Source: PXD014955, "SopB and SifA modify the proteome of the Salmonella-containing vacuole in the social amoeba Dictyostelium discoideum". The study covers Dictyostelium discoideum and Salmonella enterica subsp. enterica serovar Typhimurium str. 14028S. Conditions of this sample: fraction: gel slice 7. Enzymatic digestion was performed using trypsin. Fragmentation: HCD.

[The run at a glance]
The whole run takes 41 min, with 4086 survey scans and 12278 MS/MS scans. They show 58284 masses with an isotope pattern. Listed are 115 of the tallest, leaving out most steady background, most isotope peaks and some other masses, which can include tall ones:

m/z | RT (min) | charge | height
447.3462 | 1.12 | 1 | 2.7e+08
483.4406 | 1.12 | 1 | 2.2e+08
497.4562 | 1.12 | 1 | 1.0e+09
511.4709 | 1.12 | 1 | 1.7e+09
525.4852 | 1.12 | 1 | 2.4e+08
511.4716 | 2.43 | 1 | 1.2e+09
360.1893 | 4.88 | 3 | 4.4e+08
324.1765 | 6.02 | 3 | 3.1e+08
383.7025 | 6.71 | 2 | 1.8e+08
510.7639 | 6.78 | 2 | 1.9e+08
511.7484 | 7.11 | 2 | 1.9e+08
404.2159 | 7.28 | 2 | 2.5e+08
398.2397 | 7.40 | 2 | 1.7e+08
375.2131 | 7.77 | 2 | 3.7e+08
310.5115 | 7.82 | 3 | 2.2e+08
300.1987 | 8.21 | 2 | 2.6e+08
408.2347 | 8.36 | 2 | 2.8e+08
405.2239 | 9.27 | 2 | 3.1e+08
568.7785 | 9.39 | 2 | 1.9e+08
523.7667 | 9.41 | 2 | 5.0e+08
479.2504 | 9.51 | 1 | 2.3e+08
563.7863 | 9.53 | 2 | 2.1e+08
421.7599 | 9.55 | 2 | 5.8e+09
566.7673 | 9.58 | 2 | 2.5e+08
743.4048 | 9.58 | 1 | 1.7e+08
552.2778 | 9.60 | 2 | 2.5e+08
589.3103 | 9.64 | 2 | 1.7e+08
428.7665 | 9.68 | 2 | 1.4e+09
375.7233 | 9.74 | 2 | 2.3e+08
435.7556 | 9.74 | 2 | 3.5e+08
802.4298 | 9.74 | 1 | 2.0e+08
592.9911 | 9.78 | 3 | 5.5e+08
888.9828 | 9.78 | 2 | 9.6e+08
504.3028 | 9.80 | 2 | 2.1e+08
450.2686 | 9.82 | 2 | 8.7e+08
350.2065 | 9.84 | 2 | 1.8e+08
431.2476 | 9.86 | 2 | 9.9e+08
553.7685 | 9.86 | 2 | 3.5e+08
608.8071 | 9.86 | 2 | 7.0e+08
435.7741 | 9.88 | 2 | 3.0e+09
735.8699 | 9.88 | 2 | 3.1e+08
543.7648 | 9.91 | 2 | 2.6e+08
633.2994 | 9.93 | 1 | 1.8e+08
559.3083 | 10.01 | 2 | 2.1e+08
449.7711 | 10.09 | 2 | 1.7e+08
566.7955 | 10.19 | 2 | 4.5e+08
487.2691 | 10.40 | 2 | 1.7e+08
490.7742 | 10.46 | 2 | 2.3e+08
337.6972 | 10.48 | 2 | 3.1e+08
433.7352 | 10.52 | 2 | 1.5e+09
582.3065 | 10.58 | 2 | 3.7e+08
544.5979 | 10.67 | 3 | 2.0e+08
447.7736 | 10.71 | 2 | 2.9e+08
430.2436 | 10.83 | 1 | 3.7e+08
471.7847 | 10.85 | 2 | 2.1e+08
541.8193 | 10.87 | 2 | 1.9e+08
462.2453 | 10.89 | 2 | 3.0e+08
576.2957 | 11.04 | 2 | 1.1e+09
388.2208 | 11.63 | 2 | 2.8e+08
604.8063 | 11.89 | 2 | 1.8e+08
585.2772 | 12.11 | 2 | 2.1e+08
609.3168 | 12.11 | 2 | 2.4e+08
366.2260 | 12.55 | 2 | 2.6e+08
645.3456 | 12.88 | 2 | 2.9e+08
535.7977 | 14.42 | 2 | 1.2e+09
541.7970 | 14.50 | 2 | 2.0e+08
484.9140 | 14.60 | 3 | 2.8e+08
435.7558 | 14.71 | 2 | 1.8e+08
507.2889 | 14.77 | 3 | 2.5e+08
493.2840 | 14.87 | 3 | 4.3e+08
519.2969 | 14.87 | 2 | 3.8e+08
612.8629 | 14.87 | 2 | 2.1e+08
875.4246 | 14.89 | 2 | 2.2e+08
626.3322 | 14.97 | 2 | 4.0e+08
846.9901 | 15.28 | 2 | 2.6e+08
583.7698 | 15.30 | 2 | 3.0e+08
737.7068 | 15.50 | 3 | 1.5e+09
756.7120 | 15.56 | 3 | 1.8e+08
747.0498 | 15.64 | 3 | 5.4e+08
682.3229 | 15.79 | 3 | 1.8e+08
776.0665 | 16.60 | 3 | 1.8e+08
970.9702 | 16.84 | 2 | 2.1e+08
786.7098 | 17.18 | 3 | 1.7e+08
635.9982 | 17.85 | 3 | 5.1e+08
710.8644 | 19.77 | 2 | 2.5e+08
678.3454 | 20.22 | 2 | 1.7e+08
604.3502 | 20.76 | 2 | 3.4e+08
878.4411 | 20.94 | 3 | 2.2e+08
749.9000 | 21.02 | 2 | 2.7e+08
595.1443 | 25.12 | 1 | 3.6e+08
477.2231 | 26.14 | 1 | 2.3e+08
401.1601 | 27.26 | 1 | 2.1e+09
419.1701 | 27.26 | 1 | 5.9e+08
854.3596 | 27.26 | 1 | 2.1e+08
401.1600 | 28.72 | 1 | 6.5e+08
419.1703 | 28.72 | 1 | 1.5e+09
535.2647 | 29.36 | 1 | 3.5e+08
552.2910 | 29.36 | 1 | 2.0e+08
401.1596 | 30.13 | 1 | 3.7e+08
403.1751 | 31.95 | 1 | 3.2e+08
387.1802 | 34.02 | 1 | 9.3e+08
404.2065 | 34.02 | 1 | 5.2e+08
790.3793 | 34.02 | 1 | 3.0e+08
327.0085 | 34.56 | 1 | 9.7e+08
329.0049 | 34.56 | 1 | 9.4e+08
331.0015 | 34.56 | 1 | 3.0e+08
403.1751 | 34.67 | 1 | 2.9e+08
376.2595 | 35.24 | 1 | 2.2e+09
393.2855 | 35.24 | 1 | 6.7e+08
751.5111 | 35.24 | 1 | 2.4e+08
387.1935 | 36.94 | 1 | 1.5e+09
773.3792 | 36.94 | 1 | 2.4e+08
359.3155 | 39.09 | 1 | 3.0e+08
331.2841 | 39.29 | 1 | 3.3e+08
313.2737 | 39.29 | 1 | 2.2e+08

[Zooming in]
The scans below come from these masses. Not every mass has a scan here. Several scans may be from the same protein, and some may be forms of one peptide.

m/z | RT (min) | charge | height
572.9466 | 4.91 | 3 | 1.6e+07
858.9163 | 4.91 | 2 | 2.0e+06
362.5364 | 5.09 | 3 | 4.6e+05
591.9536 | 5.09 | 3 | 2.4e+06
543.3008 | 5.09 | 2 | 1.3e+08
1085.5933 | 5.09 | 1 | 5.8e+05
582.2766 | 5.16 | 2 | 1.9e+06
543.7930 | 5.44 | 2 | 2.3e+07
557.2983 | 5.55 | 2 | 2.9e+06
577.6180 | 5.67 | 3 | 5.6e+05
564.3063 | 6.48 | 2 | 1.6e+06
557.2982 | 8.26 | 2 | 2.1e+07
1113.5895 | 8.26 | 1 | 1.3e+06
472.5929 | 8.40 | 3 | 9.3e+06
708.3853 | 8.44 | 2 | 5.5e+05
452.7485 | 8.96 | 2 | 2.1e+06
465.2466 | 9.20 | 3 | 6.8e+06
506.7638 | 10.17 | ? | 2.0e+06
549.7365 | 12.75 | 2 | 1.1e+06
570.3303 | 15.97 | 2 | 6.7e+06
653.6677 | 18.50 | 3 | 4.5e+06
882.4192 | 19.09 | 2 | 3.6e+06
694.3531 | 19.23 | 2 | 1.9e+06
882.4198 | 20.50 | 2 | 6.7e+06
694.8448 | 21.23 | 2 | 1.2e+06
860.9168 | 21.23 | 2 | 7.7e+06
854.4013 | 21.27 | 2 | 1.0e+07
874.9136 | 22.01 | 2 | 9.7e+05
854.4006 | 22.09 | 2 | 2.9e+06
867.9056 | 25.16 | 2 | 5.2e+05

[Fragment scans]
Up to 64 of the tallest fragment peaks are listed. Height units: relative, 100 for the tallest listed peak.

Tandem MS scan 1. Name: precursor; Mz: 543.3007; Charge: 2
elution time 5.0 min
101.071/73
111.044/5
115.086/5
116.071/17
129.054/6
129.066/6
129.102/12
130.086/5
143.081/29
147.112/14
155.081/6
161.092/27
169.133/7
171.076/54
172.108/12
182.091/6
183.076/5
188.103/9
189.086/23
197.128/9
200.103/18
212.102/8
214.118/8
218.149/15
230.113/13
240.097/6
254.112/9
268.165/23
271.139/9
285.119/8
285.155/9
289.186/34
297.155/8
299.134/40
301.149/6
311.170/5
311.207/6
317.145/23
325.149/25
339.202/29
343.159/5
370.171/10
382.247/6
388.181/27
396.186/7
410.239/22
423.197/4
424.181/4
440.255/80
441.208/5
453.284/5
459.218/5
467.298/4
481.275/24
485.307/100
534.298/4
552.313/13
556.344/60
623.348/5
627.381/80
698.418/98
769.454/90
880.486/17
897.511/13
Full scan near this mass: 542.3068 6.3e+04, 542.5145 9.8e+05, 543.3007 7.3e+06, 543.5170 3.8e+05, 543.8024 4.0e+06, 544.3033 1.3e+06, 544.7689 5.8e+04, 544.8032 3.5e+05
Assigned peaks:
| m/z | ion |
|---|---|
| 101.071 | immonium Q |
| 115.086 | internal-AA-CO |
| 129.102 | y1-H2O |
| 130.086 | y1-NH3 |
| 143.081 | internal-AA |
| 147.112 | y1 |
| 161.092 | a2 |
| 169.133 | internal-PV-CO |
| 171.076 | b2-H2O |
| 172.108 | internal-QA-CO |
| 189.086 | b2 |
| 197.128 | internal-PV |
| 200.103 | internal-QA |
| 212.102 | internal-TQ-H2O |
| 214.118 | internal-AAA |
| 218.149 | y2 |
| 230.113 | internal-TQ |
| 268.165 | internal-APV |
| 271.139 | internal-QAA |
| 285.155 | internal-AAAA |
| 289.186 | y3 |
| 299.134 | b3-H2O |
| 301.149 | internal-TQA |
| 311.170 | internal-AAAP |
| 317.145 | b3 |
| 339.202 | internal-AAPV |
| 370.171 | b4-H2O |
| 388.181 | b4 |
| 441.208 | b5-H2O |
| 459.218 | b5 |
| 485.307 | y5 |
| 534.298 | p-H2O^2 |
| 556.344 | y6 |
| 627.381 | y7 |
| 698.418 | y8 |
| 769.454 | y9 |
| 880.486 | y10-NH3 |
| 897.511 | y10 |
Best match: STQAAAAPVAAK - 0.99
Protein: Uncharacterized protein DDB_G0288133 (DDB_G0288133, Q54JD4)

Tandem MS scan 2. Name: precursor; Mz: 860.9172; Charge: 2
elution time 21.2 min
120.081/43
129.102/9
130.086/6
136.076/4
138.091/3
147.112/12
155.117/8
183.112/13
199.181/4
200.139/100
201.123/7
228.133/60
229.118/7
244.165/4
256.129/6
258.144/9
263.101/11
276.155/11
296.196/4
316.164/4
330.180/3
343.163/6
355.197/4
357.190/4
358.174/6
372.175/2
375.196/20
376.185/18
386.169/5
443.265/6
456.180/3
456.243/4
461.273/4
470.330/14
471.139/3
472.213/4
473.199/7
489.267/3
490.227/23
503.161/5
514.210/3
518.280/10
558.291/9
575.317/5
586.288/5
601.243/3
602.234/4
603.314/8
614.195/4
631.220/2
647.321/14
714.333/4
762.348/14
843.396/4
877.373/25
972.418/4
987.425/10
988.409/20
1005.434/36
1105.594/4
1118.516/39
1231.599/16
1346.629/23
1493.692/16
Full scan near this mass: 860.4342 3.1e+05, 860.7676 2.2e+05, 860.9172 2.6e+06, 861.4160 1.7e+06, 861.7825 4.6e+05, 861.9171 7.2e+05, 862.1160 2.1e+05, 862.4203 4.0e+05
Assigned peaks:
| m/z | ion |
|---|---|
| 120.081 | immonium F |
| 129.102 | y1-H2O |
| 130.086 | y1-NH3 |
| 147.112 | y1 |
| 200.139 | a2 |
| 201.123 | internal-DL-CO |
| 228.133 | b2 |
| 229.118 | internal-DL |
| 258.144 | y2-H2O |
| 263.101 | internal-FD |
| 276.155 | y2 |
| 357.190 | b3-H2O |
| 358.174 | b3-NH3 |
| 372.175 | internal-EE[Methyl]V |
| 376.185 | internal-LFD |
| 472.213 | b4-H2O |
| 473.199 | b4-NH3 |
| 489.267 | internal-LFDL |
| 490.227 | b4 |
| 503.161 | internal-DDEE[Methyl] |
| 518.280 | y4 |
| 575.317 | a5 |
| 586.288 | b5-NH3 |
| 603.314 | b5 |
| 647.321 | y5 |
| 762.348 | y6 |
| 877.373 | y7 |
| 987.425 | y8-H2O |
| 988.409 | y8-NH3 |
| 1005.434 | y8 |
| 1118.516 | y9 |
| 1231.599 | y10 |
| 1493.692 | y12 |
Best match: NLFDLLQDDEE[Methyl]VEK - 0.85
Protein: Uncharacterized protein DDB_G0288133 (DDB_G0288133, Q54JD4)

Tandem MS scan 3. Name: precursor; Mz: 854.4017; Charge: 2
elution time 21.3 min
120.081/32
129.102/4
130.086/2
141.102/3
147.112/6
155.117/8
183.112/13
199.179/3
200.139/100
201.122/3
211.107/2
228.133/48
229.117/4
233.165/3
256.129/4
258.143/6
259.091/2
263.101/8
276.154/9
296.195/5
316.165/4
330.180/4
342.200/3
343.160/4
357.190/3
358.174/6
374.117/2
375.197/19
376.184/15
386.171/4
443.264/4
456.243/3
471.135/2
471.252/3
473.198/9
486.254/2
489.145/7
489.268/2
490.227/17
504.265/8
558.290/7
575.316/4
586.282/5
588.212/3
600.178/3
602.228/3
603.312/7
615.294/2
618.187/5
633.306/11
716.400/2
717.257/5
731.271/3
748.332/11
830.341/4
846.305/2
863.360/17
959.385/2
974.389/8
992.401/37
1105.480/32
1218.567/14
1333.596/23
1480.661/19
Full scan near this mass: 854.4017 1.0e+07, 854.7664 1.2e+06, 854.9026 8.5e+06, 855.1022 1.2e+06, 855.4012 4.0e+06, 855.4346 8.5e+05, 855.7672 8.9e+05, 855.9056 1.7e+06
Compared with scan 2, the neutral mass is about 13.03 Da lighter. Recurring here: that scan's b2, b4, b5, y1 and y2. Shifted by that mass: that scan's y8 to 992.401, y9 to 1105.480, y10 to 1218.567, y12 to 1480.661.
Assigned peaks:
| m/z | ion |
|---|---|
| 120.081 | immonium F |
| 129.102 | y1-H2O |
| 130.086 | y1-NH3 |
| 147.112 | y1 |
| 200.139 | a2 |
| 201.122 | internal-DL-CO |
| 211.107 | b2-NH3 |
| 228.133 | b2 |
| 229.117 | internal-DL |
| 258.143 | y2-H2O |
| 259.091 | internal-EE |
| 263.101 | internal-FD |
| 276.154 | y2 |
| 342.200 | internal-DLL |
| 357.190 | b3-H2O |
| 358.174 | b3-NH3 |
| 374.117 | internal-DEE |
| 375.197 | b3 |
| 376.184 | internal-LFD |
| 473.198 | b4-NH3 |
| 486.254 | y4-H2O |
| 489.145 | internal-Q[Deamidated]DDE |
| 489.268 | internal-LFDL |
| 490.227 | b4 |
| 504.265 | y4 |
| 575.316 | a5 |
| 586.282 | b5-NH3 |
| 603.312 | b5 |
| 615.294 | y5-H2O |
| 633.306 | y5 |
| 716.400 | b6 |
| 748.332 | y6 |
| 863.360 | y7 |
| 974.389 | y8-H2O |
| 992.401 | y8 |
| 1105.480 | y9 |
| 1218.567 | y10 |
| 1480.661 | y12 |
Best match: NLFDLLQ[Deamidated]DDEEVEK - 0.99
Protein: Uncharacterized protein DDB_G0288133 (DDB_G0288133, Q54JD4)

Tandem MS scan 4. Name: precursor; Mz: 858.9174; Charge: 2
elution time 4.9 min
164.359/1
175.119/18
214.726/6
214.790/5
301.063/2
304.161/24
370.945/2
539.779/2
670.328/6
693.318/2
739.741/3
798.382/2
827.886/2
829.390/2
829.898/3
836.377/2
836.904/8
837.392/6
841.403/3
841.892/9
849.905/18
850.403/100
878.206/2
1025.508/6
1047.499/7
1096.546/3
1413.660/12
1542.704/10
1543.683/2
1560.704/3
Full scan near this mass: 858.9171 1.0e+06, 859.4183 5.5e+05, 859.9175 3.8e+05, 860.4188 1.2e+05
Assigned peaks:
| m/z | ion |
|---|---|
| 175.119 | y1 |
| 304.161 | y2 |
| 539.779 | b10-H2O^2 |
| 670.328 | b6 |
| 798.382 | b7 |
| 849.905 | p-H2O^2 |
| 850.403 | p-NH3^2 |
| 1025.508 | b9 |
| 1047.499 | y9 |
| 1096.546 | b10 |
| 1413.660 | b13 |
| 1542.704 | b14 |
| 1543.683 | y14-NH3 |
| 1560.704 | y14 |
Best match: RVNNGEQQVATSEER - 0.99
Protein: Uncharacterized protein DDB_G0288133 (DDB_G0288133, Q54JD4)

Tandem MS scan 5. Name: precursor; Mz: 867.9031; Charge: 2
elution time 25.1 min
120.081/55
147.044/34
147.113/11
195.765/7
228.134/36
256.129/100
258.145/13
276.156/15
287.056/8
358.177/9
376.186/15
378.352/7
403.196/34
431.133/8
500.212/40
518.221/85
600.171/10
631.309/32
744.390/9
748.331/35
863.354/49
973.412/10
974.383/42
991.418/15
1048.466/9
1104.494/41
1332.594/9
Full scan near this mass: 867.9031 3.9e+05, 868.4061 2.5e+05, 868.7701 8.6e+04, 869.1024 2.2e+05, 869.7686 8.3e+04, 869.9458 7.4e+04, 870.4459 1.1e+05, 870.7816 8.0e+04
Compared with scan 3, the neutral mass is about 27.00 Da heavier. The peaks in common include that scan's y1, y2, y6 and y7.
Assigned peaks:
| m/z | ion |
|---|---|
| 120.081 | immonium F |
| 147.113 | y1 |
| 228.134 | a2 |
| 256.129 | b2 |
| 258.145 | y2-H2O |
| 276.156 | y2 |
| 376.186 | internal-LFD |
| 403.196 | b3 |
| 500.212 | b4-H2O |
| 518.221 | b4 |
| 631.309 | b5 |
| 744.390 | b6 |
| 748.331 | y6 |
| 863.354 | y7 |
| 973.412 | y8-H2O |
| 974.383 | y8-NH3 |
| 991.418 | y8 |
| 1104.494 | y9 |
| 1332.594 | y11 |
Best match: [Formyl]-NLFDLLQDDEEVEK - 0.90
Protein: Uncharacterized protein DDB_G0288133 (DDB_G0288133, Q54JD4)

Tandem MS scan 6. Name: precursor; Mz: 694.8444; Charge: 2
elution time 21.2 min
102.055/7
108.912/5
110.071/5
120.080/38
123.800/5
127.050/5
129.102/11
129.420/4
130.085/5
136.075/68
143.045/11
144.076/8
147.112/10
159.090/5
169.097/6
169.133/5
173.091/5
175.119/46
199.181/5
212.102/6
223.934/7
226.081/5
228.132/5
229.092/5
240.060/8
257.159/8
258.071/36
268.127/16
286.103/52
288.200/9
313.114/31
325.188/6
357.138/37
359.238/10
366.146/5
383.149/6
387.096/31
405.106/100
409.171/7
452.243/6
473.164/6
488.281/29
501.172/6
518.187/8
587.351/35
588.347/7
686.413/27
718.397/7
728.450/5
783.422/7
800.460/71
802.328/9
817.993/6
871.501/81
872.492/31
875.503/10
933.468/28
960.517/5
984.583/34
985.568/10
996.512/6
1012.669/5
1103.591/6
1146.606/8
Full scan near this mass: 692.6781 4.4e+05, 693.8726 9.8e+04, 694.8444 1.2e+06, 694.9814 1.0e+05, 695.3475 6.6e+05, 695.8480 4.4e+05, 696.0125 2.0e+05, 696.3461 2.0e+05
Assigned peaks:
| m/z | ion |
|---|---|
| 102.055 | immonium E |
| 175.119 | y1 |
| 240.060 | b2-H2O |
| 258.071 | b2 |
| 288.200 | y2 |
| 359.238 | y3 |
| 387.096 | b3-H2O |
| 405.106 | b3 |
| 488.281 | y4 |
| 501.172 | b4-NH3 |
| 518.187 | b4 |
| 587.351 | y5 |
| 686.413 | y6 |
| 783.422 | y7-NH3 |
| 800.460 | y7 |
| 802.328 | b7 |
| 871.501 | y8 |
| 984.583 | y9 |
Best match: [Formyl]-DNM[Oxidation]LANVVEALR - 0.80
Protein: Large ribosomal subunit protein uL16 (rpl10, Q54J69), if the peptide is right

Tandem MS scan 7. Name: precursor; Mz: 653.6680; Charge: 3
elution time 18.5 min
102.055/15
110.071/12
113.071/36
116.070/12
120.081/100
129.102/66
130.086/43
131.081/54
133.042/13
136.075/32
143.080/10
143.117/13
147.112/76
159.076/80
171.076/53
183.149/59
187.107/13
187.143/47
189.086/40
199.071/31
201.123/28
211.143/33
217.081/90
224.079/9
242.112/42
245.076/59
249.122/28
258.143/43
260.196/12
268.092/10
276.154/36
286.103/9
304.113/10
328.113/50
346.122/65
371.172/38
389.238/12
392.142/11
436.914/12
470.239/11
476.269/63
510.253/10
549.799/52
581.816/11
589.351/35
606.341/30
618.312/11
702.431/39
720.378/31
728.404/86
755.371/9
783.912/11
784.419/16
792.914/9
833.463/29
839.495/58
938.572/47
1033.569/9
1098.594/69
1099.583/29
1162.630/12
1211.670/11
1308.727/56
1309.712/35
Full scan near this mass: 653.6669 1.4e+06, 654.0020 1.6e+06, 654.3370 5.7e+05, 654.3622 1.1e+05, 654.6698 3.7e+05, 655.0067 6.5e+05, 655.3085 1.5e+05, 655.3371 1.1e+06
Assigned peaks:
| m/z | ion |
|---|---|
| 102.055 | immonium E |
| 110.071 | immonium H |
| 120.081 | immonium F |
| 129.102 | y1-H2O |
| 130.086 | y1-NH3 |
| 131.081 | a2 |
| 133.042 | immonium C(cam) |
| 147.112 | y1 |
| 159.076 | b2 |
| 171.076 | internal-ST-H2O |
| 183.149 | internal-PL-CO |
| 189.086 | internal-ST |
| 199.071 | internal-TD-H2O |
| 201.123 | internal-IS |
| 211.143 | internal-PL |
| 217.081 | internal-TD |
| 242.112 | b3-H2O |
| 245.076 | internal-DE |
| 258.143 | y2-H2O |
| 276.154 | y2 |
| 286.103 | internal-STD-H2O |
| 304.113 | internal-STD |
| 328.113 | internal-TDE-H2O |
| 346.122 | internal-TDE |
| 371.172 | internal-PLC[Carbamidomethyl] |
| 389.238 | y3 |
| 392.142 | internal-DEF |
| 470.239 | internal-PLC[Carbamidomethyl]V |
| 476.269 | y4 |
| 549.799 | y9^2 |
| 589.351 | y5 |
| 606.341 | y10^2 |
| 702.431 | y6 |
| 720.378 | internal-PLC[Carbamidomethyl]VHL |
| 728.404 | y12^2 |
| 783.912 | y13-H2O^2 |
| 784.419 | y13-H2O^2 isotope |
| 792.914 | y13^2 |
| 839.495 | y7 |
| 938.572 | y8 |
| 1098.594 | y9 |
| 1211.670 | y10 |
| 1308.727 | y11 |
Best match: ASTDEFPLC[Carbamidomethyl]VHLISLEK - 0.99
Protein: Large ribosomal subunit protein uL16 (rpl10, Q54J69)

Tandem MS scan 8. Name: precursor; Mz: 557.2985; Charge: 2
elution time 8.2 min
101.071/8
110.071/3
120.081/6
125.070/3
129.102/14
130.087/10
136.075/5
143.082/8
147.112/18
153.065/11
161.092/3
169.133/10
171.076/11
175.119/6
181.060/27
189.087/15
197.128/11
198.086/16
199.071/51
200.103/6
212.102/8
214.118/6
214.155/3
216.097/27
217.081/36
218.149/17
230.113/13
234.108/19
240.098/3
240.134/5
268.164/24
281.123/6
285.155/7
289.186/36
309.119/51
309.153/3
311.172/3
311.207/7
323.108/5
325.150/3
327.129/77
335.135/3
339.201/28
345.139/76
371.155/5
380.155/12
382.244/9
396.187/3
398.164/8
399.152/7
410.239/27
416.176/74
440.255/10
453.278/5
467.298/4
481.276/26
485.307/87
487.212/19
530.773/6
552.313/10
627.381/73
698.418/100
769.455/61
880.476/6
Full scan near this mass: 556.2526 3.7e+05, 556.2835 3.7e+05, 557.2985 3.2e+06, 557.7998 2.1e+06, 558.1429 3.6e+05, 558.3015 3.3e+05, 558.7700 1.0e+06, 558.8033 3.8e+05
Against scan 1, the neutral mass is about 28.00 Da heavier. Recurring here: that scan's y1, y2, y3, y5, y7, y8 and y9. Shifted by that mass: that scan's b2 to 217.081, b3 to 345.139, b4 to 416.176, b5 to 487.212.
Assigned peaks:
| m/z | ion |
|---|---|
| 101.071 | immonium Q |
| 129.102 | y1-H2O |
| 130.087 | y1-NH3 |
| 143.082 | internal-AA |
| 147.112 | y1 |
| 169.133 | internal-PV-CO |
| 189.087 | a2 |
| 197.128 | internal-PV |
| 199.071 | b2-H2O |
| 200.103 | internal-QA |
| 212.102 | internal-TQ-H2O |
| 214.118 | internal-AAA |
| 217.081 | b2 |
| 218.149 | y2 |
| 230.113 | internal-TQ |
| 240.134 | internal-AAP |
| 268.164 | internal-APV |
| 285.155 | internal-AAAA |
| 289.186 | y3 |
| 311.172 | internal-AAAP |
| 327.129 | b3-H2O |
| 339.201 | internal-AAPV |
| 345.139 | b3 |
| 398.164 | b4-H2O |
| 399.152 | b4-NH3 |
| 416.176 | b4 |
| 485.307 | y5 |
| 487.212 | b5 |
| 627.381 | y7 |
| 698.418 | y8 |
| 769.455 | y9 |
Best match: [Formyl]-STQAAAAPVAAK - 0.85
Protein: Uncharacterized protein DDB_G0288133 (DDB_G0288133, Q54JD4)

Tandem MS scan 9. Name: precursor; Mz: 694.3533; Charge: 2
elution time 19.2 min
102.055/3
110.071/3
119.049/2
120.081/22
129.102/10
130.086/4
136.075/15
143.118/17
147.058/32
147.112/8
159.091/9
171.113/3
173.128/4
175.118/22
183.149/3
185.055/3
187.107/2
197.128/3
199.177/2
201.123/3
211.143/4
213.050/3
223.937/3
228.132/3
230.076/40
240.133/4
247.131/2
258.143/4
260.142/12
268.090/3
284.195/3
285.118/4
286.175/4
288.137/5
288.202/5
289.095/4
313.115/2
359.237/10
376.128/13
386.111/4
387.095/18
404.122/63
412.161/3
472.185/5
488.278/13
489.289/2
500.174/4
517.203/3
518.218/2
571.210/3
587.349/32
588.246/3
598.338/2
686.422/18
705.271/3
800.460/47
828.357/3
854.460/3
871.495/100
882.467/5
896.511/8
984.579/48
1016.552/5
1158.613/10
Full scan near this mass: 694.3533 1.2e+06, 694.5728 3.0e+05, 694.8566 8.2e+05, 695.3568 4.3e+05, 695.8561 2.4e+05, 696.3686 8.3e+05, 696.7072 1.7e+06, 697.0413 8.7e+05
Assigned peaks: -
Best match: not identified

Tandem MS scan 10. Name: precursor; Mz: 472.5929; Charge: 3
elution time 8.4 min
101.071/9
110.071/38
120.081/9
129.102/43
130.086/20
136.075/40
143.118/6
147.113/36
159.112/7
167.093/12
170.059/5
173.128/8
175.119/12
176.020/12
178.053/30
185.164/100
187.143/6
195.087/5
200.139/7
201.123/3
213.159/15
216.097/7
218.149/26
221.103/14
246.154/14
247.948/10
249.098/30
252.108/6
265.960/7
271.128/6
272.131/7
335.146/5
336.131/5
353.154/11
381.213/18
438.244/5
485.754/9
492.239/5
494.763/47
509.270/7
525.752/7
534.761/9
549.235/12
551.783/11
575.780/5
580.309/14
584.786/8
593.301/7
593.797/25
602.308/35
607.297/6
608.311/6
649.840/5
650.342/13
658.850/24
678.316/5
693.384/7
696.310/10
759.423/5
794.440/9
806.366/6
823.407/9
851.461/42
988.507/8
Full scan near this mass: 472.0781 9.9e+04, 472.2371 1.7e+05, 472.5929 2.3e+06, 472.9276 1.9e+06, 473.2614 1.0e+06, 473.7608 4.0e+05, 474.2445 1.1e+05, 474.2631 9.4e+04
Assigned peaks:
| m/z | ion |
|---|---|
| 101.071 | immonium Q |
| 110.071 | immonium H |
| 129.102 | y1-H2O |
| 130.086 | y1-NH3 |
| 136.075 | immonium Y |
| 147.113 | y1 |
| 167.093 | internal-HG-CO |
| 185.164 | a2 |
| 195.087 | internal-HG |
| 200.139 | y2-H2O |
| 201.123 | y2-NH3 |
| 213.159 | b2 |
| 216.097 | internal-TN |
| 218.149 | y2 |
| 252.108 | internal-NH |
| 335.146 | internal-TNH-H2O |
| 353.154 | internal-TNH |
| 381.213 | y3 |
| 485.754 | y9-H2O^2 |
| 492.239 | y4-NH3 |
| 494.763 | y9^2 |
| 509.270 | y4 |
| 551.783 | y10^2 |
| 580.309 | y5 |
| 593.301 | y11-H2O^2 |
| 593.797 | y11-NH3^2 |
| 602.308 | y11^2 |
| 649.840 | y12-H2O^2 |
| 650.342 | y12-NH3^2 |
| 658.850 | y12^2 |
| 693.384 | y6 |
| 794.440 | y7 |
| 851.461 | y8 |
Best match: VITNHGTLAQYAK - 0.99
Protein: Large ribosomal subunit protein uL16 (rpl10, Q54J69)

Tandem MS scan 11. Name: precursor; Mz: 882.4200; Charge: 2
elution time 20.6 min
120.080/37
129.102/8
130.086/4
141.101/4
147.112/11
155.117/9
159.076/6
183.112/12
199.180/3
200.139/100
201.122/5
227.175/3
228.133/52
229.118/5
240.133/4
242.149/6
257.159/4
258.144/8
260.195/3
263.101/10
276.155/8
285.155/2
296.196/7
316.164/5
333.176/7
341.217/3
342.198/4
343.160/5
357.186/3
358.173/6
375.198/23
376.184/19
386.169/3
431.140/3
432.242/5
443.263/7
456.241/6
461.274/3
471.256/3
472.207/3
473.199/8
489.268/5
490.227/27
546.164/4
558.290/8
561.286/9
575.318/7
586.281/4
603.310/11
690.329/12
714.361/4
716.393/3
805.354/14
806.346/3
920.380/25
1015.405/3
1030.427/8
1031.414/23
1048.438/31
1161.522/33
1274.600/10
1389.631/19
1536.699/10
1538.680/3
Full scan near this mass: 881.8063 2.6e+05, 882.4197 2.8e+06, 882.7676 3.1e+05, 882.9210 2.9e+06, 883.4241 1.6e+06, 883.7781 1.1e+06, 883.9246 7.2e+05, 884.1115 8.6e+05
Assigned peaks:
| m/z | ion |
|---|---|
| 120.080 | immonium F |
| 129.102 | y1-H2O |
| 130.086 | y1-NH3 |
| 147.112 | y1 |
| 199.180 | internal-LL-CO |
| 200.139 | a2 |
| 201.122 | internal-DL-CO |
| 227.175 | internal-LL |
| 228.133 | b2 |
| 229.118 | internal-DL |
| 242.149 | internal-LQ |
| 263.101 | internal-FD |
| 333.176 | y2 |
| 342.198 | internal-DLL |
| 358.173 | b3-NH3 |
| 375.198 | b3 |
| 376.184 | internal-LFD |
| 432.242 | y3 |
| 473.199 | b4-NH3 |
| 489.268 | internal-LFDL |
| 490.227 | b4 |
| 561.286 | y4 |
| 575.318 | a5 |
| 586.281 | b5-NH3 |
| 603.310 | b5 |
| 690.329 | y5 |
| 716.393 | b6 |
| 805.354 | y6 |
| 920.380 | y7 |
| 1030.427 | y8-H2O |
| 1031.414 | y8-NH3 |
| 1048.438 | y8 |
| 1161.522 | y9 |
| 1274.600 | y10 |
| 1389.631 | y11 |
| 1536.699 | y12 |
Best match: NLFDLLQDDEEVE[Carbamidomethyl]K - 0.40; else NLFDLLQDDEE[Carbamidomethyl]VEK - 0.20
These differ only in where the modification sits.
Protein: Uncharacterized protein DDB_G0288133 (DDB_G0288133, Q54JD4), if the peptide is right

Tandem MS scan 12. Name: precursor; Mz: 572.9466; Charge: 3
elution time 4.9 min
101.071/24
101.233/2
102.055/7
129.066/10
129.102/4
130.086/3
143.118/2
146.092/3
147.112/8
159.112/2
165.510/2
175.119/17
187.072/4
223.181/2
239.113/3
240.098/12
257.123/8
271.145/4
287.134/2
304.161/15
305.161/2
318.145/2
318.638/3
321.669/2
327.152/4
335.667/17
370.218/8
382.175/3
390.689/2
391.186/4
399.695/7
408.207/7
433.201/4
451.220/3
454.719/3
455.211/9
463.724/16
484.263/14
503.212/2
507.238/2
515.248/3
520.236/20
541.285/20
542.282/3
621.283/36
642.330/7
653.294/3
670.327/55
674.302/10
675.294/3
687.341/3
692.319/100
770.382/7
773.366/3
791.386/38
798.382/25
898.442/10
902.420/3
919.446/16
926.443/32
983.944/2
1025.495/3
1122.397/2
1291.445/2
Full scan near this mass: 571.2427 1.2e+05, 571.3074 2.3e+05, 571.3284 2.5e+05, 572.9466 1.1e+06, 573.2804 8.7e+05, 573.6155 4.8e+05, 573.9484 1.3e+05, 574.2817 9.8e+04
The same neutral mass as scan 4, in a different charge state and at about the same time. The peaks in common include that scan's b6, b7, y1 and y2.
Assigned peaks:
| m/z | ion |
|---|---|
| 101.071 | immonium Q |
| 102.055 | immonium E |
| 175.119 | y1 |
| 187.072 | internal-GE |
| 257.123 | internal-QQ |
| 271.145 | b5^2 |
| 287.134 | y2-NH3 |
| 304.161 | y2 |
| 327.152 | b6-NH3^2 |
| 335.667 | b6^2 |
| 370.218 | b3 |
| 390.689 | b7-H2O^2 |
| 391.186 | b7-NH3^2 |
| 399.695 | b7^2 |
| 433.201 | y3 |
| 451.220 | y8-H2O^2 |
| 454.719 | b8-H2O^2 |
| 455.211 | b8-NH3^2 |
| 463.724 | b8^2 |
| 484.263 | b4 |
| 503.212 | y4-NH3 |
| 515.248 | y9-H2O^2 |
| 520.236 | y4 |
| 541.285 | b5 |
| 621.283 | y5 |
| 642.330 | a6 |
| 653.294 | b6-NH3 |
| 670.327 | b6 |
| 674.302 | y12^2 |
| 675.294 | y6-NH3 |
| 692.319 | y6 |
| 791.386 | y7 |
| 798.382 | b7 |
| 898.442 | a8 |
| 902.420 | y8-NH3 |
| 919.446 | y8 |
| 926.443 | b8 |
Best match: RVNNGEQQVATSEER - 0.99
Protein: Uncharacterized protein DDB_G0288133 (DDB_G0288133, Q54JD4)

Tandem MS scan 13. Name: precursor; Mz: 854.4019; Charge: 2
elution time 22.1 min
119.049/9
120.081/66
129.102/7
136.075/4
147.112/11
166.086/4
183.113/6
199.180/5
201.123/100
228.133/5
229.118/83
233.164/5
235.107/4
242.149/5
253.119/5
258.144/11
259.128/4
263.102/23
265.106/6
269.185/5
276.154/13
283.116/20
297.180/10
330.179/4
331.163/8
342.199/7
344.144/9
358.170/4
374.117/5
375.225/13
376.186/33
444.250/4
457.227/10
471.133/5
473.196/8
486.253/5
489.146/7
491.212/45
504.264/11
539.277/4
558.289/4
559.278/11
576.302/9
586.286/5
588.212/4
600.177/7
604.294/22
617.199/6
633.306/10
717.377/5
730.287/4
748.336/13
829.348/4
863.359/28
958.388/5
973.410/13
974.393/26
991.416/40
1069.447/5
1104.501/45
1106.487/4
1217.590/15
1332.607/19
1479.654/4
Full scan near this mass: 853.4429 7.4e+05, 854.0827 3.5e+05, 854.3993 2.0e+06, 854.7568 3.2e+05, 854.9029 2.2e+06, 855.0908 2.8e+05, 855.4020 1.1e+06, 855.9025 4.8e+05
Same precursor as scan 3. A modification may sit on another residue here, which would move the fragments between the two sites. The peaks in common include that scan's y1, y2, y4, y5, y6 and y7.
Assigned peaks:
| m/z | ion |
|---|---|
| 120.081 | immonium F |
| 129.102 | y1-H2O |
| 147.112 | y1 |
| 201.123 | a2 |
| 229.118 | b2 |
| 235.107 | internal-FD-CO |
| 242.149 | internal-LQ |
| 258.144 | y2-H2O |
| 259.128 | y2-NH3 |
| 263.102 | internal-FD |
| 276.154 | y2 |
| 342.199 | internal-DLL |
| 374.117 | internal-DEE |
| 375.225 | y3 |
| 376.186 | b3 |
| 486.253 | y4-H2O |
| 489.146 | internal-DDEE |
| 491.212 | b4 |
| 504.264 | y4 |
| 576.302 | a5 |
| 586.286 | b5-H2O |
| 604.294 | b5 |
| 633.306 | y5 |
| 717.377 | b6 |
| 748.336 | y6 |
| 863.359 | y7 |
| 973.410 | y8-H2O |
| 974.393 | y8-NH3 |
| 991.416 | y8 |
| 1104.501 | y9 |
| 1217.590 | y10 |
| 1332.607 | y11 |
Best match: N[Deamidated]LFDLLQDDEEVEK - 0.99
Protein: Uncharacterized protein DDB_G0288133 (DDB_G0288133, Q54JD4)

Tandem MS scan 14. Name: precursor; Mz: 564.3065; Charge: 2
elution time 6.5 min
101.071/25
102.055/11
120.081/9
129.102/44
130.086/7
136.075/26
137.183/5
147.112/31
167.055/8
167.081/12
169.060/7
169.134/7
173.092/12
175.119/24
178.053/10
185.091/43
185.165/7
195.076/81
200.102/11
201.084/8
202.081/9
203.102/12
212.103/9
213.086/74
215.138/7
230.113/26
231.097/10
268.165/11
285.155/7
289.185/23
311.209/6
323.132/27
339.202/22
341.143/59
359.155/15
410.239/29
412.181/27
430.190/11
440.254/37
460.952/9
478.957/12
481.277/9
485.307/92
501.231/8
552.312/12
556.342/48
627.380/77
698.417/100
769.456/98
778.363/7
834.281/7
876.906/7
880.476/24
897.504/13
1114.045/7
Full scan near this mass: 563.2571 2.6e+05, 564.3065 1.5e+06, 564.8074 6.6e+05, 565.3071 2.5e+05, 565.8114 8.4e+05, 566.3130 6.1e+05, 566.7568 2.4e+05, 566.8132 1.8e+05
Compared with scan 1, this peptide measures about 42.01 Da heavier. Recurring here: scan 1's y1, y3, y5, y6, y7, y8, y9 and y10. Shifted by that mass: scan 1's b2 to 231.097, b3 to 359.155, b4 to 430.190, b5 to 501.231.
Assigned peaks:
| m/z | ion |
|---|---|
| 101.071 | immonium Q |
| 102.055 | a1 |
| 129.102 | y1-H2O |
| 130.086 | y1-NH3 |
| 147.112 | y1 |
| 200.102 | internal-QA |
| 203.102 | a2 |
| 212.103 | internal-TQ-H2O |
| 213.086 | b2-H2O |
| 230.113 | internal-TQ |
| 231.097 | b2 |
| 268.165 | internal-APV |
| 285.155 | internal-AAAA |
| 289.185 | y3 |
| 339.202 | internal-AAPV |
| 341.143 | b3-H2O |
| 359.155 | b3 |
| 412.181 | b4-H2O |
| 430.190 | b4 |
| 485.307 | y5 |
| 501.231 | b5 |
| 556.342 | y6 |
| 627.380 | y7 |
| 698.417 | y8 |
| 769.456 | y9 |
| 897.504 | y10 |
Best match: [Acetyl]-STQAAAAPVAAK - 0.80
Protein: Uncharacterized protein DDB_G0288133 (DDB_G0288133, Q54JD4), if the peptide is right

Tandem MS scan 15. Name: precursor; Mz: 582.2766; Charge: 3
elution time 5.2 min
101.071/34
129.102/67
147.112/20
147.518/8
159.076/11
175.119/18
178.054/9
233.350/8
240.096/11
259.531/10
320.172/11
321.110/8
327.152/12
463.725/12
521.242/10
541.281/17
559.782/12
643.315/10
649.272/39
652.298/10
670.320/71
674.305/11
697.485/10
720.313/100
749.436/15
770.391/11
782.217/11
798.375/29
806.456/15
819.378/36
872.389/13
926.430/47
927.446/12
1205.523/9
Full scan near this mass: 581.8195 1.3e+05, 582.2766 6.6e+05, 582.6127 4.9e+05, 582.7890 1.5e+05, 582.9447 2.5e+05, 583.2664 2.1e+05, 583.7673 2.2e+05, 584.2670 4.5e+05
Compared with scan 4, this peptide measures about 27.99 Da heavier. Shared peaks include that scan's b6, b7 and y1.
Assigned peaks:
| m/z | ion |
|---|---|
| 101.071 | immonium Q |
| 175.119 | y1 |
| 327.152 | b6-NH3^2 |
| 463.725 | b8^2 |
| 541.281 | b5 |
| 649.272 | y5 |
| 670.320 | b6 |
| 720.313 | y6 |
| 798.375 | b7 |
| 819.378 | y7 |
| 926.430 | b8 |
Best match: RVNNGEQQVATS[Formyl]EER - 0.60; else RVNNGEQQVAT[Formyl]SEER - 0.25
These differ only in where the modification sits.
Protein: Uncharacterized protein DDB_G0288133 (DDB_G0288133, Q54JD4)

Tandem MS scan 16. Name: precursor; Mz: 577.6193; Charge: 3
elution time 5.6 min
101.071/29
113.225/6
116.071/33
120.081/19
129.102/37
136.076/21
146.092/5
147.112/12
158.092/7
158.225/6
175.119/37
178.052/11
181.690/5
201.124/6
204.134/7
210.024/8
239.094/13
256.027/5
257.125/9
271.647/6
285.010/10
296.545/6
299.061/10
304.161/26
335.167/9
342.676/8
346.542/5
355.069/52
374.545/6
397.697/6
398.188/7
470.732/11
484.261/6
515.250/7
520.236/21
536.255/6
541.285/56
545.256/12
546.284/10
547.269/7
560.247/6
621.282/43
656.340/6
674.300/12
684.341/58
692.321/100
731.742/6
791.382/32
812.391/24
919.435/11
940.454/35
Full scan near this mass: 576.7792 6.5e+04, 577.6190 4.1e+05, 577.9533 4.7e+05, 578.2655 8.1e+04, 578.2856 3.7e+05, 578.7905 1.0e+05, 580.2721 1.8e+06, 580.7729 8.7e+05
Against scan 4, the neutral mass is about 14.02 Da heavier. Shared peaks include that scan's y1 and y2. Shifted by that mass: that scan's b6 to 684.341, b7 to 812.391.
Assigned peaks:
| m/z | ion |
|---|---|
| 101.071 | immonium Q |
| 120.081 | b2-NH3^2 |
| 158.092 | y1-NH3 |
| 175.119 | y1 |
| 257.125 | internal-QQ |
| 304.161 | y2 |
| 342.676 | b6^2 |
| 397.697 | b7-H2O^2 |
| 398.188 | b7-NH3^2 |
| 470.732 | b8^2 |
| 484.261 | b4 |
| 515.250 | y9-H2O^2 |
| 520.236 | y4 |
| 541.285 | b5 |
| 547.269 | b10-NH3^2 |
| 621.282 | y5 |
| 674.300 | y6-H2O |
| 684.341 | b6 |
| 692.321 | y6 |
| 791.382 | y7 |
| 812.391 | b7 |
| 919.435 | y8 |
| 940.454 | b8 |
Best match: RVNNGE[Methyl]QQVATSEER - 0.90
Protein: Uncharacterized protein DDB_G0288133 (DDB_G0288133, Q54JD4)

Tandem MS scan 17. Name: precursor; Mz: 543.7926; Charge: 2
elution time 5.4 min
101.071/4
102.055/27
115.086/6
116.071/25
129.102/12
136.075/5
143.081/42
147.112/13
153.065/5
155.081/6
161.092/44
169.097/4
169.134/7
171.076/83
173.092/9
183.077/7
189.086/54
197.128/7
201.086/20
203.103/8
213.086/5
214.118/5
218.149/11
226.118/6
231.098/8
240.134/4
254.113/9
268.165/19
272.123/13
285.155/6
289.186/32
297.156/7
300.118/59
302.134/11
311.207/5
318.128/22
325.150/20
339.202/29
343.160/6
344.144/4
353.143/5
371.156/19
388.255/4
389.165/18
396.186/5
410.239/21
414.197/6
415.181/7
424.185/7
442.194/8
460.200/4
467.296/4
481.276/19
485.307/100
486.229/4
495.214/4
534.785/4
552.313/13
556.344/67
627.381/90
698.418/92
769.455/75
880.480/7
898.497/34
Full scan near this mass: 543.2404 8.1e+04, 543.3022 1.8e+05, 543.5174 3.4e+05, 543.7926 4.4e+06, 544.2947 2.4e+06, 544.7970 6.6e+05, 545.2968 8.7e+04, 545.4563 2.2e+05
Against scan 1, the neutral mass is about 0.98 Da heavier. The peaks in common include scan 1's y1, y2, y3, y5, y6, y7, y8 and y9. Moved by the same mass: scan 1's b3 to 318.128, b4 to 389.165, b5 to 460.200, y10 to 898.497.
Assigned peaks:
| m/z | ion |
|---|---|
| 115.086 | internal-AA-CO |
| 129.102 | y1-H2O |
| 143.081 | internal-AA |
| 147.112 | y1 |
| 161.092 | a2 |
| 169.097 | internal-AP |
| 169.134 | internal-PV-CO |
| 171.076 | b2-H2O |
| 173.092 | internal-Q[Deamidated]A-CO |
| 189.086 | b2 |
| 197.128 | internal-PV |
| 201.086 | internal-Q[Deamidated]A |
| 203.103 | internal-TQ[Deamidated]-CO |
| 213.086 | internal-TQ[Deamidated]-H2O |
| 214.118 | internal-AAA |
| 218.149 | y2 |
| 231.098 | internal-TQ[Deamidated] |
| 240.134 | internal-AAP |
| 268.165 | internal-APV |
| 272.123 | internal-Q[Deamidated]AA |
| 285.155 | internal-AAAA |
| 289.186 | y3 |
| 300.118 | b3-H2O |
| 302.134 | internal-TQ[Deamidated]A |
| 318.128 | b3 |
| 339.202 | internal-AAPV |
| 343.160 | internal-Q[Deamidated]AAA |
| 371.156 | b4-H2O |
| 388.255 | y4 |
| 389.165 | b4 |
| 442.194 | b5-H2O |
| 460.200 | b5 |
| 485.307 | y5 |
| 534.785 | p-H2O^2 |
| 556.344 | y6 |
| 627.381 | y7 |
| 698.418 | y8 |
| 769.455 | y9 |
| 898.497 | y10 |
Best match: STQ[Deamidated]AAAAPVAAK - 0.99
Protein: Uncharacterized protein DDB_G0288133 (DDB_G0288133, Q54JD4)

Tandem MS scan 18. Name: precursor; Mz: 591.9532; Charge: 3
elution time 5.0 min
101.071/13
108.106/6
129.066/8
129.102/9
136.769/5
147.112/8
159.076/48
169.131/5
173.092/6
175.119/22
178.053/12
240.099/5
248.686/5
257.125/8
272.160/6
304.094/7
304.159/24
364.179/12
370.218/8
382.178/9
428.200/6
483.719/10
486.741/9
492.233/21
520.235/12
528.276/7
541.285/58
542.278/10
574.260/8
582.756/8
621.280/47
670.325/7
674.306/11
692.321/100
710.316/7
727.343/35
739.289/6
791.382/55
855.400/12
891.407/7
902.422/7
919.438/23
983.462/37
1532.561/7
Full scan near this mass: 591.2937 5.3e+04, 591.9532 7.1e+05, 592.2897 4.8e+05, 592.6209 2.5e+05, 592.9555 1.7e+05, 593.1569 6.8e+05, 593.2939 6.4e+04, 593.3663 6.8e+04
Against scan 4, the neutral mass is about 57.02 Da heavier. The peaks in common include scan 4's y1 and y2. Shifted by that mass: scan 4's b6 to 727.343, b7 to 855.400.
Assigned peaks:
| m/z | ion |
|---|---|
| 101.071 | immonium Q |
| 173.092 | internal-AT |
| 175.119 | y1 |
| 257.125 | internal-QQ |
| 272.160 | internal-VAT |
| 304.159 | y2 |
| 364.179 | b6^2 |
| 370.218 | b3 |
| 428.200 | b7^2 |
| 483.719 | b8-NH3^2 |
| 492.233 | b8^2 |
| 520.235 | y4 |
| 541.285 | b5 |
| 621.280 | y5 |
| 674.306 | y6-H2O |
| 692.321 | y6 |
| 710.316 | b6-NH3 |
| 727.343 | b6 |
| 791.382 | y7 |
| 855.400 | b7 |
| 902.422 | y8-NH3 |
| 919.438 | y8 |
| 983.462 | b8 |
Best match: RVNNGE[Carbamidomethyl]QQVATSEER - 0.65
Protein: Uncharacterized protein DDB_G0288133 (DDB_G0288133, Q54JD4), if the peptide is right

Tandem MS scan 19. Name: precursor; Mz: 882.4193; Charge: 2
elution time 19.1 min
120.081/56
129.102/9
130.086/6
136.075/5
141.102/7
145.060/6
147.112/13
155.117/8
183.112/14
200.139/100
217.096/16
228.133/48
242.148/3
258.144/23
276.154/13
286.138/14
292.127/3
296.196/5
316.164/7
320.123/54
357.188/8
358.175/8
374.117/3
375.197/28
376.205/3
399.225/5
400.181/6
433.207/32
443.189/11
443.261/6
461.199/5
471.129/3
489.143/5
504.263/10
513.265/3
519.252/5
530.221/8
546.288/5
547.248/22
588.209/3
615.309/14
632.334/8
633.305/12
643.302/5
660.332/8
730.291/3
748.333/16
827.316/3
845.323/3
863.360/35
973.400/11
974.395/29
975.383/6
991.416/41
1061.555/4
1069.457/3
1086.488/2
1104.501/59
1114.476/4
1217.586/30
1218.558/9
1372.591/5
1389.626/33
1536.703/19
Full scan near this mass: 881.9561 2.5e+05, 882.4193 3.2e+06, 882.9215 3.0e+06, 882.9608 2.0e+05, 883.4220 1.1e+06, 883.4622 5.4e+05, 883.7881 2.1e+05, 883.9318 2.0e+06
Against scan 5, this peptide measures about 29.03 Da heavier. Shared peaks include scan 5's y1, y2, y6, y7, y8 and y9. Moved by the same mass: that scan's b4 to 547.248, b5 to 660.332.
Assigned peaks:
| m/z | ion |
|---|---|
| 120.081 | immonium F |
| 129.102 | y1-H2O |
| 130.086 | y1-NH3 |
| 147.112 | y1 |
| 200.139 | a2 |
| 228.133 | b2 |
| 242.148 | internal-LQ |
| 258.144 | y2-H2O |
| 276.154 | y2 |
| 286.138 | internal-D[Carbamidomethyl]L |
| 292.127 | internal-FD[Carbamidomethyl]-CO |
| 320.123 | internal-FD[Carbamidomethyl] |
| 357.188 | b3-H2O |
| 358.175 | b3-NH3 |
| 374.117 | internal-DEE |
| 375.197 | b3 |
| 399.225 | internal-D[Carbamidomethyl]LL |
| 433.207 | internal-LFD[Carbamidomethyl] |
| 489.143 | internal-DDEE |
| 504.263 | y4 |
| 519.252 | a4 |
| 530.221 | b4-NH3 |
| 546.288 | internal-LFD[Carbamidomethyl]L |
| 547.248 | b4 |
| 632.334 | a5 |
| 633.305 | y5 |
| 643.302 | b5-NH3 |
| 660.332 | b5 |
| 748.333 | y6 |
| 863.360 | y7 |
| 973.400 | y8-H2O |
| 974.395 | y8-NH3 |
| 991.416 | y8 |
| 1086.488 | y9-H2O |
| 1104.501 | y9 |
| 1217.586 | y10 |
| 1372.591 | b11-NH3 |
| 1536.703 | y12 |
Best match: NLFD[Carbamidomethyl]LLQDDEEVEK - 0.90
Protein: Uncharacterized protein DDB_G0288133 (DDB_G0288133, Q54JD4)

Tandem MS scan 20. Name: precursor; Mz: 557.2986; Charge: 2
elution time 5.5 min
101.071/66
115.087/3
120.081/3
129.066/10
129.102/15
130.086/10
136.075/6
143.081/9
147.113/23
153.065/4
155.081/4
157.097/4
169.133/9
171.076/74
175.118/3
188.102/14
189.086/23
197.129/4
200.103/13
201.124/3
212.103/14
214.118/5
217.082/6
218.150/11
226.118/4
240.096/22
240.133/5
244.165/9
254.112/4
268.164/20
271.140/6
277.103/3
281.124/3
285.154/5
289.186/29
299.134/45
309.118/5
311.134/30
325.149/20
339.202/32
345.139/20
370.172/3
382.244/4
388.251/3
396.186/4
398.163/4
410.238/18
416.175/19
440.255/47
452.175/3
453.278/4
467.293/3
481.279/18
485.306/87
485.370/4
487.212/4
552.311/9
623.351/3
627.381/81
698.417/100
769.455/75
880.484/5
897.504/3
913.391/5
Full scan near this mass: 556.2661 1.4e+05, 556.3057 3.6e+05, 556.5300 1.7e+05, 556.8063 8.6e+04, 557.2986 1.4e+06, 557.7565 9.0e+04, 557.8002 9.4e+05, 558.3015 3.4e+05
Assigned peaks:
| m/z | ion |
|---|---|
| 101.071 | immonium Q |
| 115.087 | internal-AA-CO |
| 129.102 | y1-H2O |
| 130.086 | y1-NH3 |
| 143.081 | internal-AA |
| 147.113 | y1 |
| 169.133 | internal-PV-CO |
| 189.086 | a2 |
| 197.129 | internal-PV |
| 200.103 | internal-QA |
| 201.124 | y2-NH3 |
| 214.118 | internal-AAA |
| 217.082 | b2 |
| 218.150 | y2 |
| 240.133 | internal-AAP |
| 268.164 | internal-APV |
| 271.140 | internal-QAA |
| 285.154 | internal-AAAA |
| 289.186 | y3 |
| 339.202 | internal-AAPV |
| 345.139 | b3 |
| 388.251 | y4 |
| 398.163 | b4-H2O |
| 416.175 | b4 |
| 485.306 | y5 |
| 487.212 | b5 |
| 627.381 | y7 |
| 698.417 | y8 |
| 769.455 | y9 |
| 880.484 | y10-NH3 |
| 897.504 | y10 |
Best match: [Formyl]-STQAAAAPVAAK - 0.50; else S[Formyl]TQAAAAPVAAK - 0.30; else ST[Formyl]QAAAAPVAAK - 0.10
These differ only in where the modification sits.
Protein: Uncharacterized protein DDB_G0288133 (DDB_G0288133, Q54JD4)

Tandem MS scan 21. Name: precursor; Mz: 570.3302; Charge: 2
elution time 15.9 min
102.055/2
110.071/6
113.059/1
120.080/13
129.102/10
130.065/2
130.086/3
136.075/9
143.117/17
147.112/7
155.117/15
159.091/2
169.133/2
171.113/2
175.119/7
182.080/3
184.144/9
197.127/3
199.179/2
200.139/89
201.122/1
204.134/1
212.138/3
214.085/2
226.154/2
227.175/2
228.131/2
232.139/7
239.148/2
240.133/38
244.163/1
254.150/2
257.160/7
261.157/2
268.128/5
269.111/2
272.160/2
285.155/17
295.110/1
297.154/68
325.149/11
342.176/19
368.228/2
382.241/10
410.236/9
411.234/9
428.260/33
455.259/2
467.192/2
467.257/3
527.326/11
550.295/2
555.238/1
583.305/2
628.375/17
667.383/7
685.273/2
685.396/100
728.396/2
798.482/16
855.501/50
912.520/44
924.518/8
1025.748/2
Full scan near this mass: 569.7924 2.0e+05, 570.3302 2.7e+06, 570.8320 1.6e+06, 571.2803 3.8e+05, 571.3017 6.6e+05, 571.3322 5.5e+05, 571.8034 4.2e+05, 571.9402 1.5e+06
Assigned peaks: -
Best match: no peptide assigned

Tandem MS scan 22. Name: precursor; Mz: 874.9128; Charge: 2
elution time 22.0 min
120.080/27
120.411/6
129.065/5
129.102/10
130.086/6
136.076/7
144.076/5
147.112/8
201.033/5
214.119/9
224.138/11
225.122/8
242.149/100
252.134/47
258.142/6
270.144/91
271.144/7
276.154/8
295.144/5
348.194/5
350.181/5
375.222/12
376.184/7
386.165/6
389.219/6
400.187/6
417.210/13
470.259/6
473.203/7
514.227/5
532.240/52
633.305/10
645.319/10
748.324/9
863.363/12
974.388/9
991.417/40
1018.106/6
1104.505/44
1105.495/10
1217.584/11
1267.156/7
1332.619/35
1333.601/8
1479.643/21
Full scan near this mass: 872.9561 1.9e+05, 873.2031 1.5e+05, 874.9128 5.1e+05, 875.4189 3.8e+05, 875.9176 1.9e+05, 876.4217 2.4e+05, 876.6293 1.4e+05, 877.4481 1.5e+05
Against scan 19, the neutral mass is about 15.01 Da lighter. Shared peaks include that scan's y1, y2, y5, y6, y7, y8, y9 and y10. Moved by the same mass: scan 19's b4 to 532.240, b5 to 645.319.
Assigned peaks:
| m/z | ion |
|---|---|
| 120.080 | immonium F |
| 129.065 | a1 |
| 129.102 | y1-H2O |
| 130.086 | y1-NH3 |
| 147.112 | y1 |
| 242.149 | a2 |
| 252.134 | b2-H2O |
| 258.142 | y2-H2O |
| 270.144 | b2 |
| 276.154 | y2 |
| 375.222 | y3 |
| 376.184 | internal-LFD |
| 389.219 | a3 |
| 400.187 | b3-NH3 |
| 417.210 | b3 |
| 470.259 | internal-DLLQ |
| 514.227 | b4-H2O |
| 532.240 | b4 |
| 633.305 | y5 |
| 645.319 | b5 |
| 748.324 | y6 |
| 863.363 | y7 |
| 974.388 | y8-NH3 |
| 991.417 | y8 |
| 1104.505 | y9 |
| 1217.584 | y10 |
| 1332.619 | y11 |
Best match: [Acetyl]-NLFDLLQDDEEVEK - 0.85
Protein: Uncharacterized protein DDB_G0288133 (DDB_G0288133, Q54JD4)

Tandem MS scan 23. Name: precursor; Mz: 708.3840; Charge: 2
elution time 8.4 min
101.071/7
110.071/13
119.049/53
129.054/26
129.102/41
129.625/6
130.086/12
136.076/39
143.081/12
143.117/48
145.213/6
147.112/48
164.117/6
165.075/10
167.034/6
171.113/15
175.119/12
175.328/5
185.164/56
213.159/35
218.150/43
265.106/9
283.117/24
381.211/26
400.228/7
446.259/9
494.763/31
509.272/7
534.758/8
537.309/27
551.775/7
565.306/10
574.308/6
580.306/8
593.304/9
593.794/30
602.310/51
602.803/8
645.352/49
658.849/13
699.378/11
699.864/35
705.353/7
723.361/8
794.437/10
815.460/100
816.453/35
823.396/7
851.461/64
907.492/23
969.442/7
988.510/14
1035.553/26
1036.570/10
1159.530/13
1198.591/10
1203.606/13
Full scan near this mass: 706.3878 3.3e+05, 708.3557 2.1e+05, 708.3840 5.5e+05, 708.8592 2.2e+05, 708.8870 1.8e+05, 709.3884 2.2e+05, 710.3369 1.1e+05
The same neutral mass as scan 10, in a different charge state and at about the same time. The peaks in common include that scan's y4, y5, y7, y8, y9^2, y10^2, y11^2 and y12^2.
Assigned peaks:
| m/z | ion |
|---|---|
| 101.071 | immonium Q |
| 110.071 | immonium H |
| 129.102 | y1-H2O |
| 130.086 | y1-NH3 |
| 136.076 | immonium Y |
| 147.112 | y1 |
| 185.164 | a2 |
| 213.159 | b2 |
| 218.150 | y2 |
| 381.211 | y3 |
| 494.763 | y9^2 |
| 509.272 | y4 |
| 537.309 | a5 |
| 551.775 | y10^2 |
| 565.306 | b5 |
| 580.306 | y5 |
| 593.304 | y11-H2O^2 |
| 593.794 | y11-NH3^2 |
| 602.310 | y11^2 |
| 658.849 | y12^2 |
| 699.378 | p-H2O^2 |
| 699.864 | p-NH3^2 |
| 794.437 | y7 |
| 851.461 | y8 |
| 907.492 | b9 |
| 988.510 | y9 |
| 1035.553 | b10 |
| 1203.606 | y11 |
Best match: VITNHGTLAQYAK - 0.99
Protein: Large ribosomal subunit protein uL16 (rpl10, Q54J69)

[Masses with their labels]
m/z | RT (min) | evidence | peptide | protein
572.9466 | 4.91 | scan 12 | RVNNGEQQVATSEER | DDB_G0288133
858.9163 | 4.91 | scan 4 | RVNNGEQQVATSEER | DDB_G0288133
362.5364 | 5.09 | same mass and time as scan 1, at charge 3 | STQAAAAPVAAK | DDB_G0288133
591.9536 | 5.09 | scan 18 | RVNNGE[Carbamidomethyl]QQVATSEER (uncertain) | DDB_G0288133, if the peptide is right
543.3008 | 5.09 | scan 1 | STQAAAAPVAAK | DDB_G0288133
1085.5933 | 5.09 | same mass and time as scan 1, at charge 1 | STQAAAAPVAAK | DDB_G0288133
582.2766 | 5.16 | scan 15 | RVNNGEQQVATS[Formyl]EER (site uncertain) | DDB_G0288133
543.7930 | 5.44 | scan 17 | STQ[Deamidated]AAAAPVAAK | DDB_G0288133
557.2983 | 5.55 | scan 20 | [Formyl]-STQAAAAPVAAK (site uncertain) | DDB_G0288133
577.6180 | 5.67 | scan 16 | RVNNGE[Methyl]QQVATSEER | DDB_G0288133
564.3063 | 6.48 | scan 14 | [Acetyl]-STQAAAAPVAAK (uncertain) | DDB_G0288133, if the peptide is right
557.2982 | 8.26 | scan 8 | [Formyl]-STQAAAAPVAAK | DDB_G0288133
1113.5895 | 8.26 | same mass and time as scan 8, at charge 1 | [Formyl]-STQAAAAPVAAK | DDB_G0288133
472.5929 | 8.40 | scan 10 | VITNHGTLAQYAK | rpl10
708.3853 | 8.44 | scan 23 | VITNHGTLAQYAK | rpl10
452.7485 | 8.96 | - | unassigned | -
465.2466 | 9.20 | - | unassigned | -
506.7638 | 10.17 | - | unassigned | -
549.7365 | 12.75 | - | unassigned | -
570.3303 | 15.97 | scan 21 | unassigned | -
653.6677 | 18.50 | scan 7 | ASTDEFPLC[Carbamidomethyl]VHLISLEK | rpl10
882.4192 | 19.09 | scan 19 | NLFD[Carbamidomethyl]LLQDDEEVEK | DDB_G0288133
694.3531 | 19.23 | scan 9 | unassigned | -
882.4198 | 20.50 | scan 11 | NLFDLLQDDEEVE[Carbamidomethyl]K (only a guess) | DDB_G0288133, if the peptide is right
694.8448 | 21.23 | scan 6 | [Formyl]-DNM[Oxidation]LANVVEALR (uncertain) | rpl10, if the peptide is right
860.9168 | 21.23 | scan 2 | NLFDLLQDDEE[Methyl]VEK | DDB_G0288133
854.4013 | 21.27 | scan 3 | NLFDLLQ[Deamidated]DDEEVEK | DDB_G0288133
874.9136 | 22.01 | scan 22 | [Acetyl]-NLFDLLQDDEEVEK | DDB_G0288133
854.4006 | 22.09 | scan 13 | N[Deamidated]LFDLLQDDEEVEK | DDB_G0288133
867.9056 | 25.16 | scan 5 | [Formyl]-NLFDLLQDDEEVEK | DDB_G0288133

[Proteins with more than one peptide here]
- Scans 1, 2, 3, 4, 5, 8, 12, 13, 15, 16, 17, 19, 20 and 22: 3 peptides of Uncharacterized protein DDB_G0288133 (DDB_G0288133, Q54JD4). These scans cover residues 6-19, 25-36 and 62-76 of its 265 residues. Scans 11, 14 and 18 may belong here too.
- Scans 7, 10 and 23: 2 peptides of Large ribosomal subunit protein uL16 (rpl10, Q54J69). These scans cover residues 41-57 and 199-211 of its 217 residues. Scan 6 may belong here too.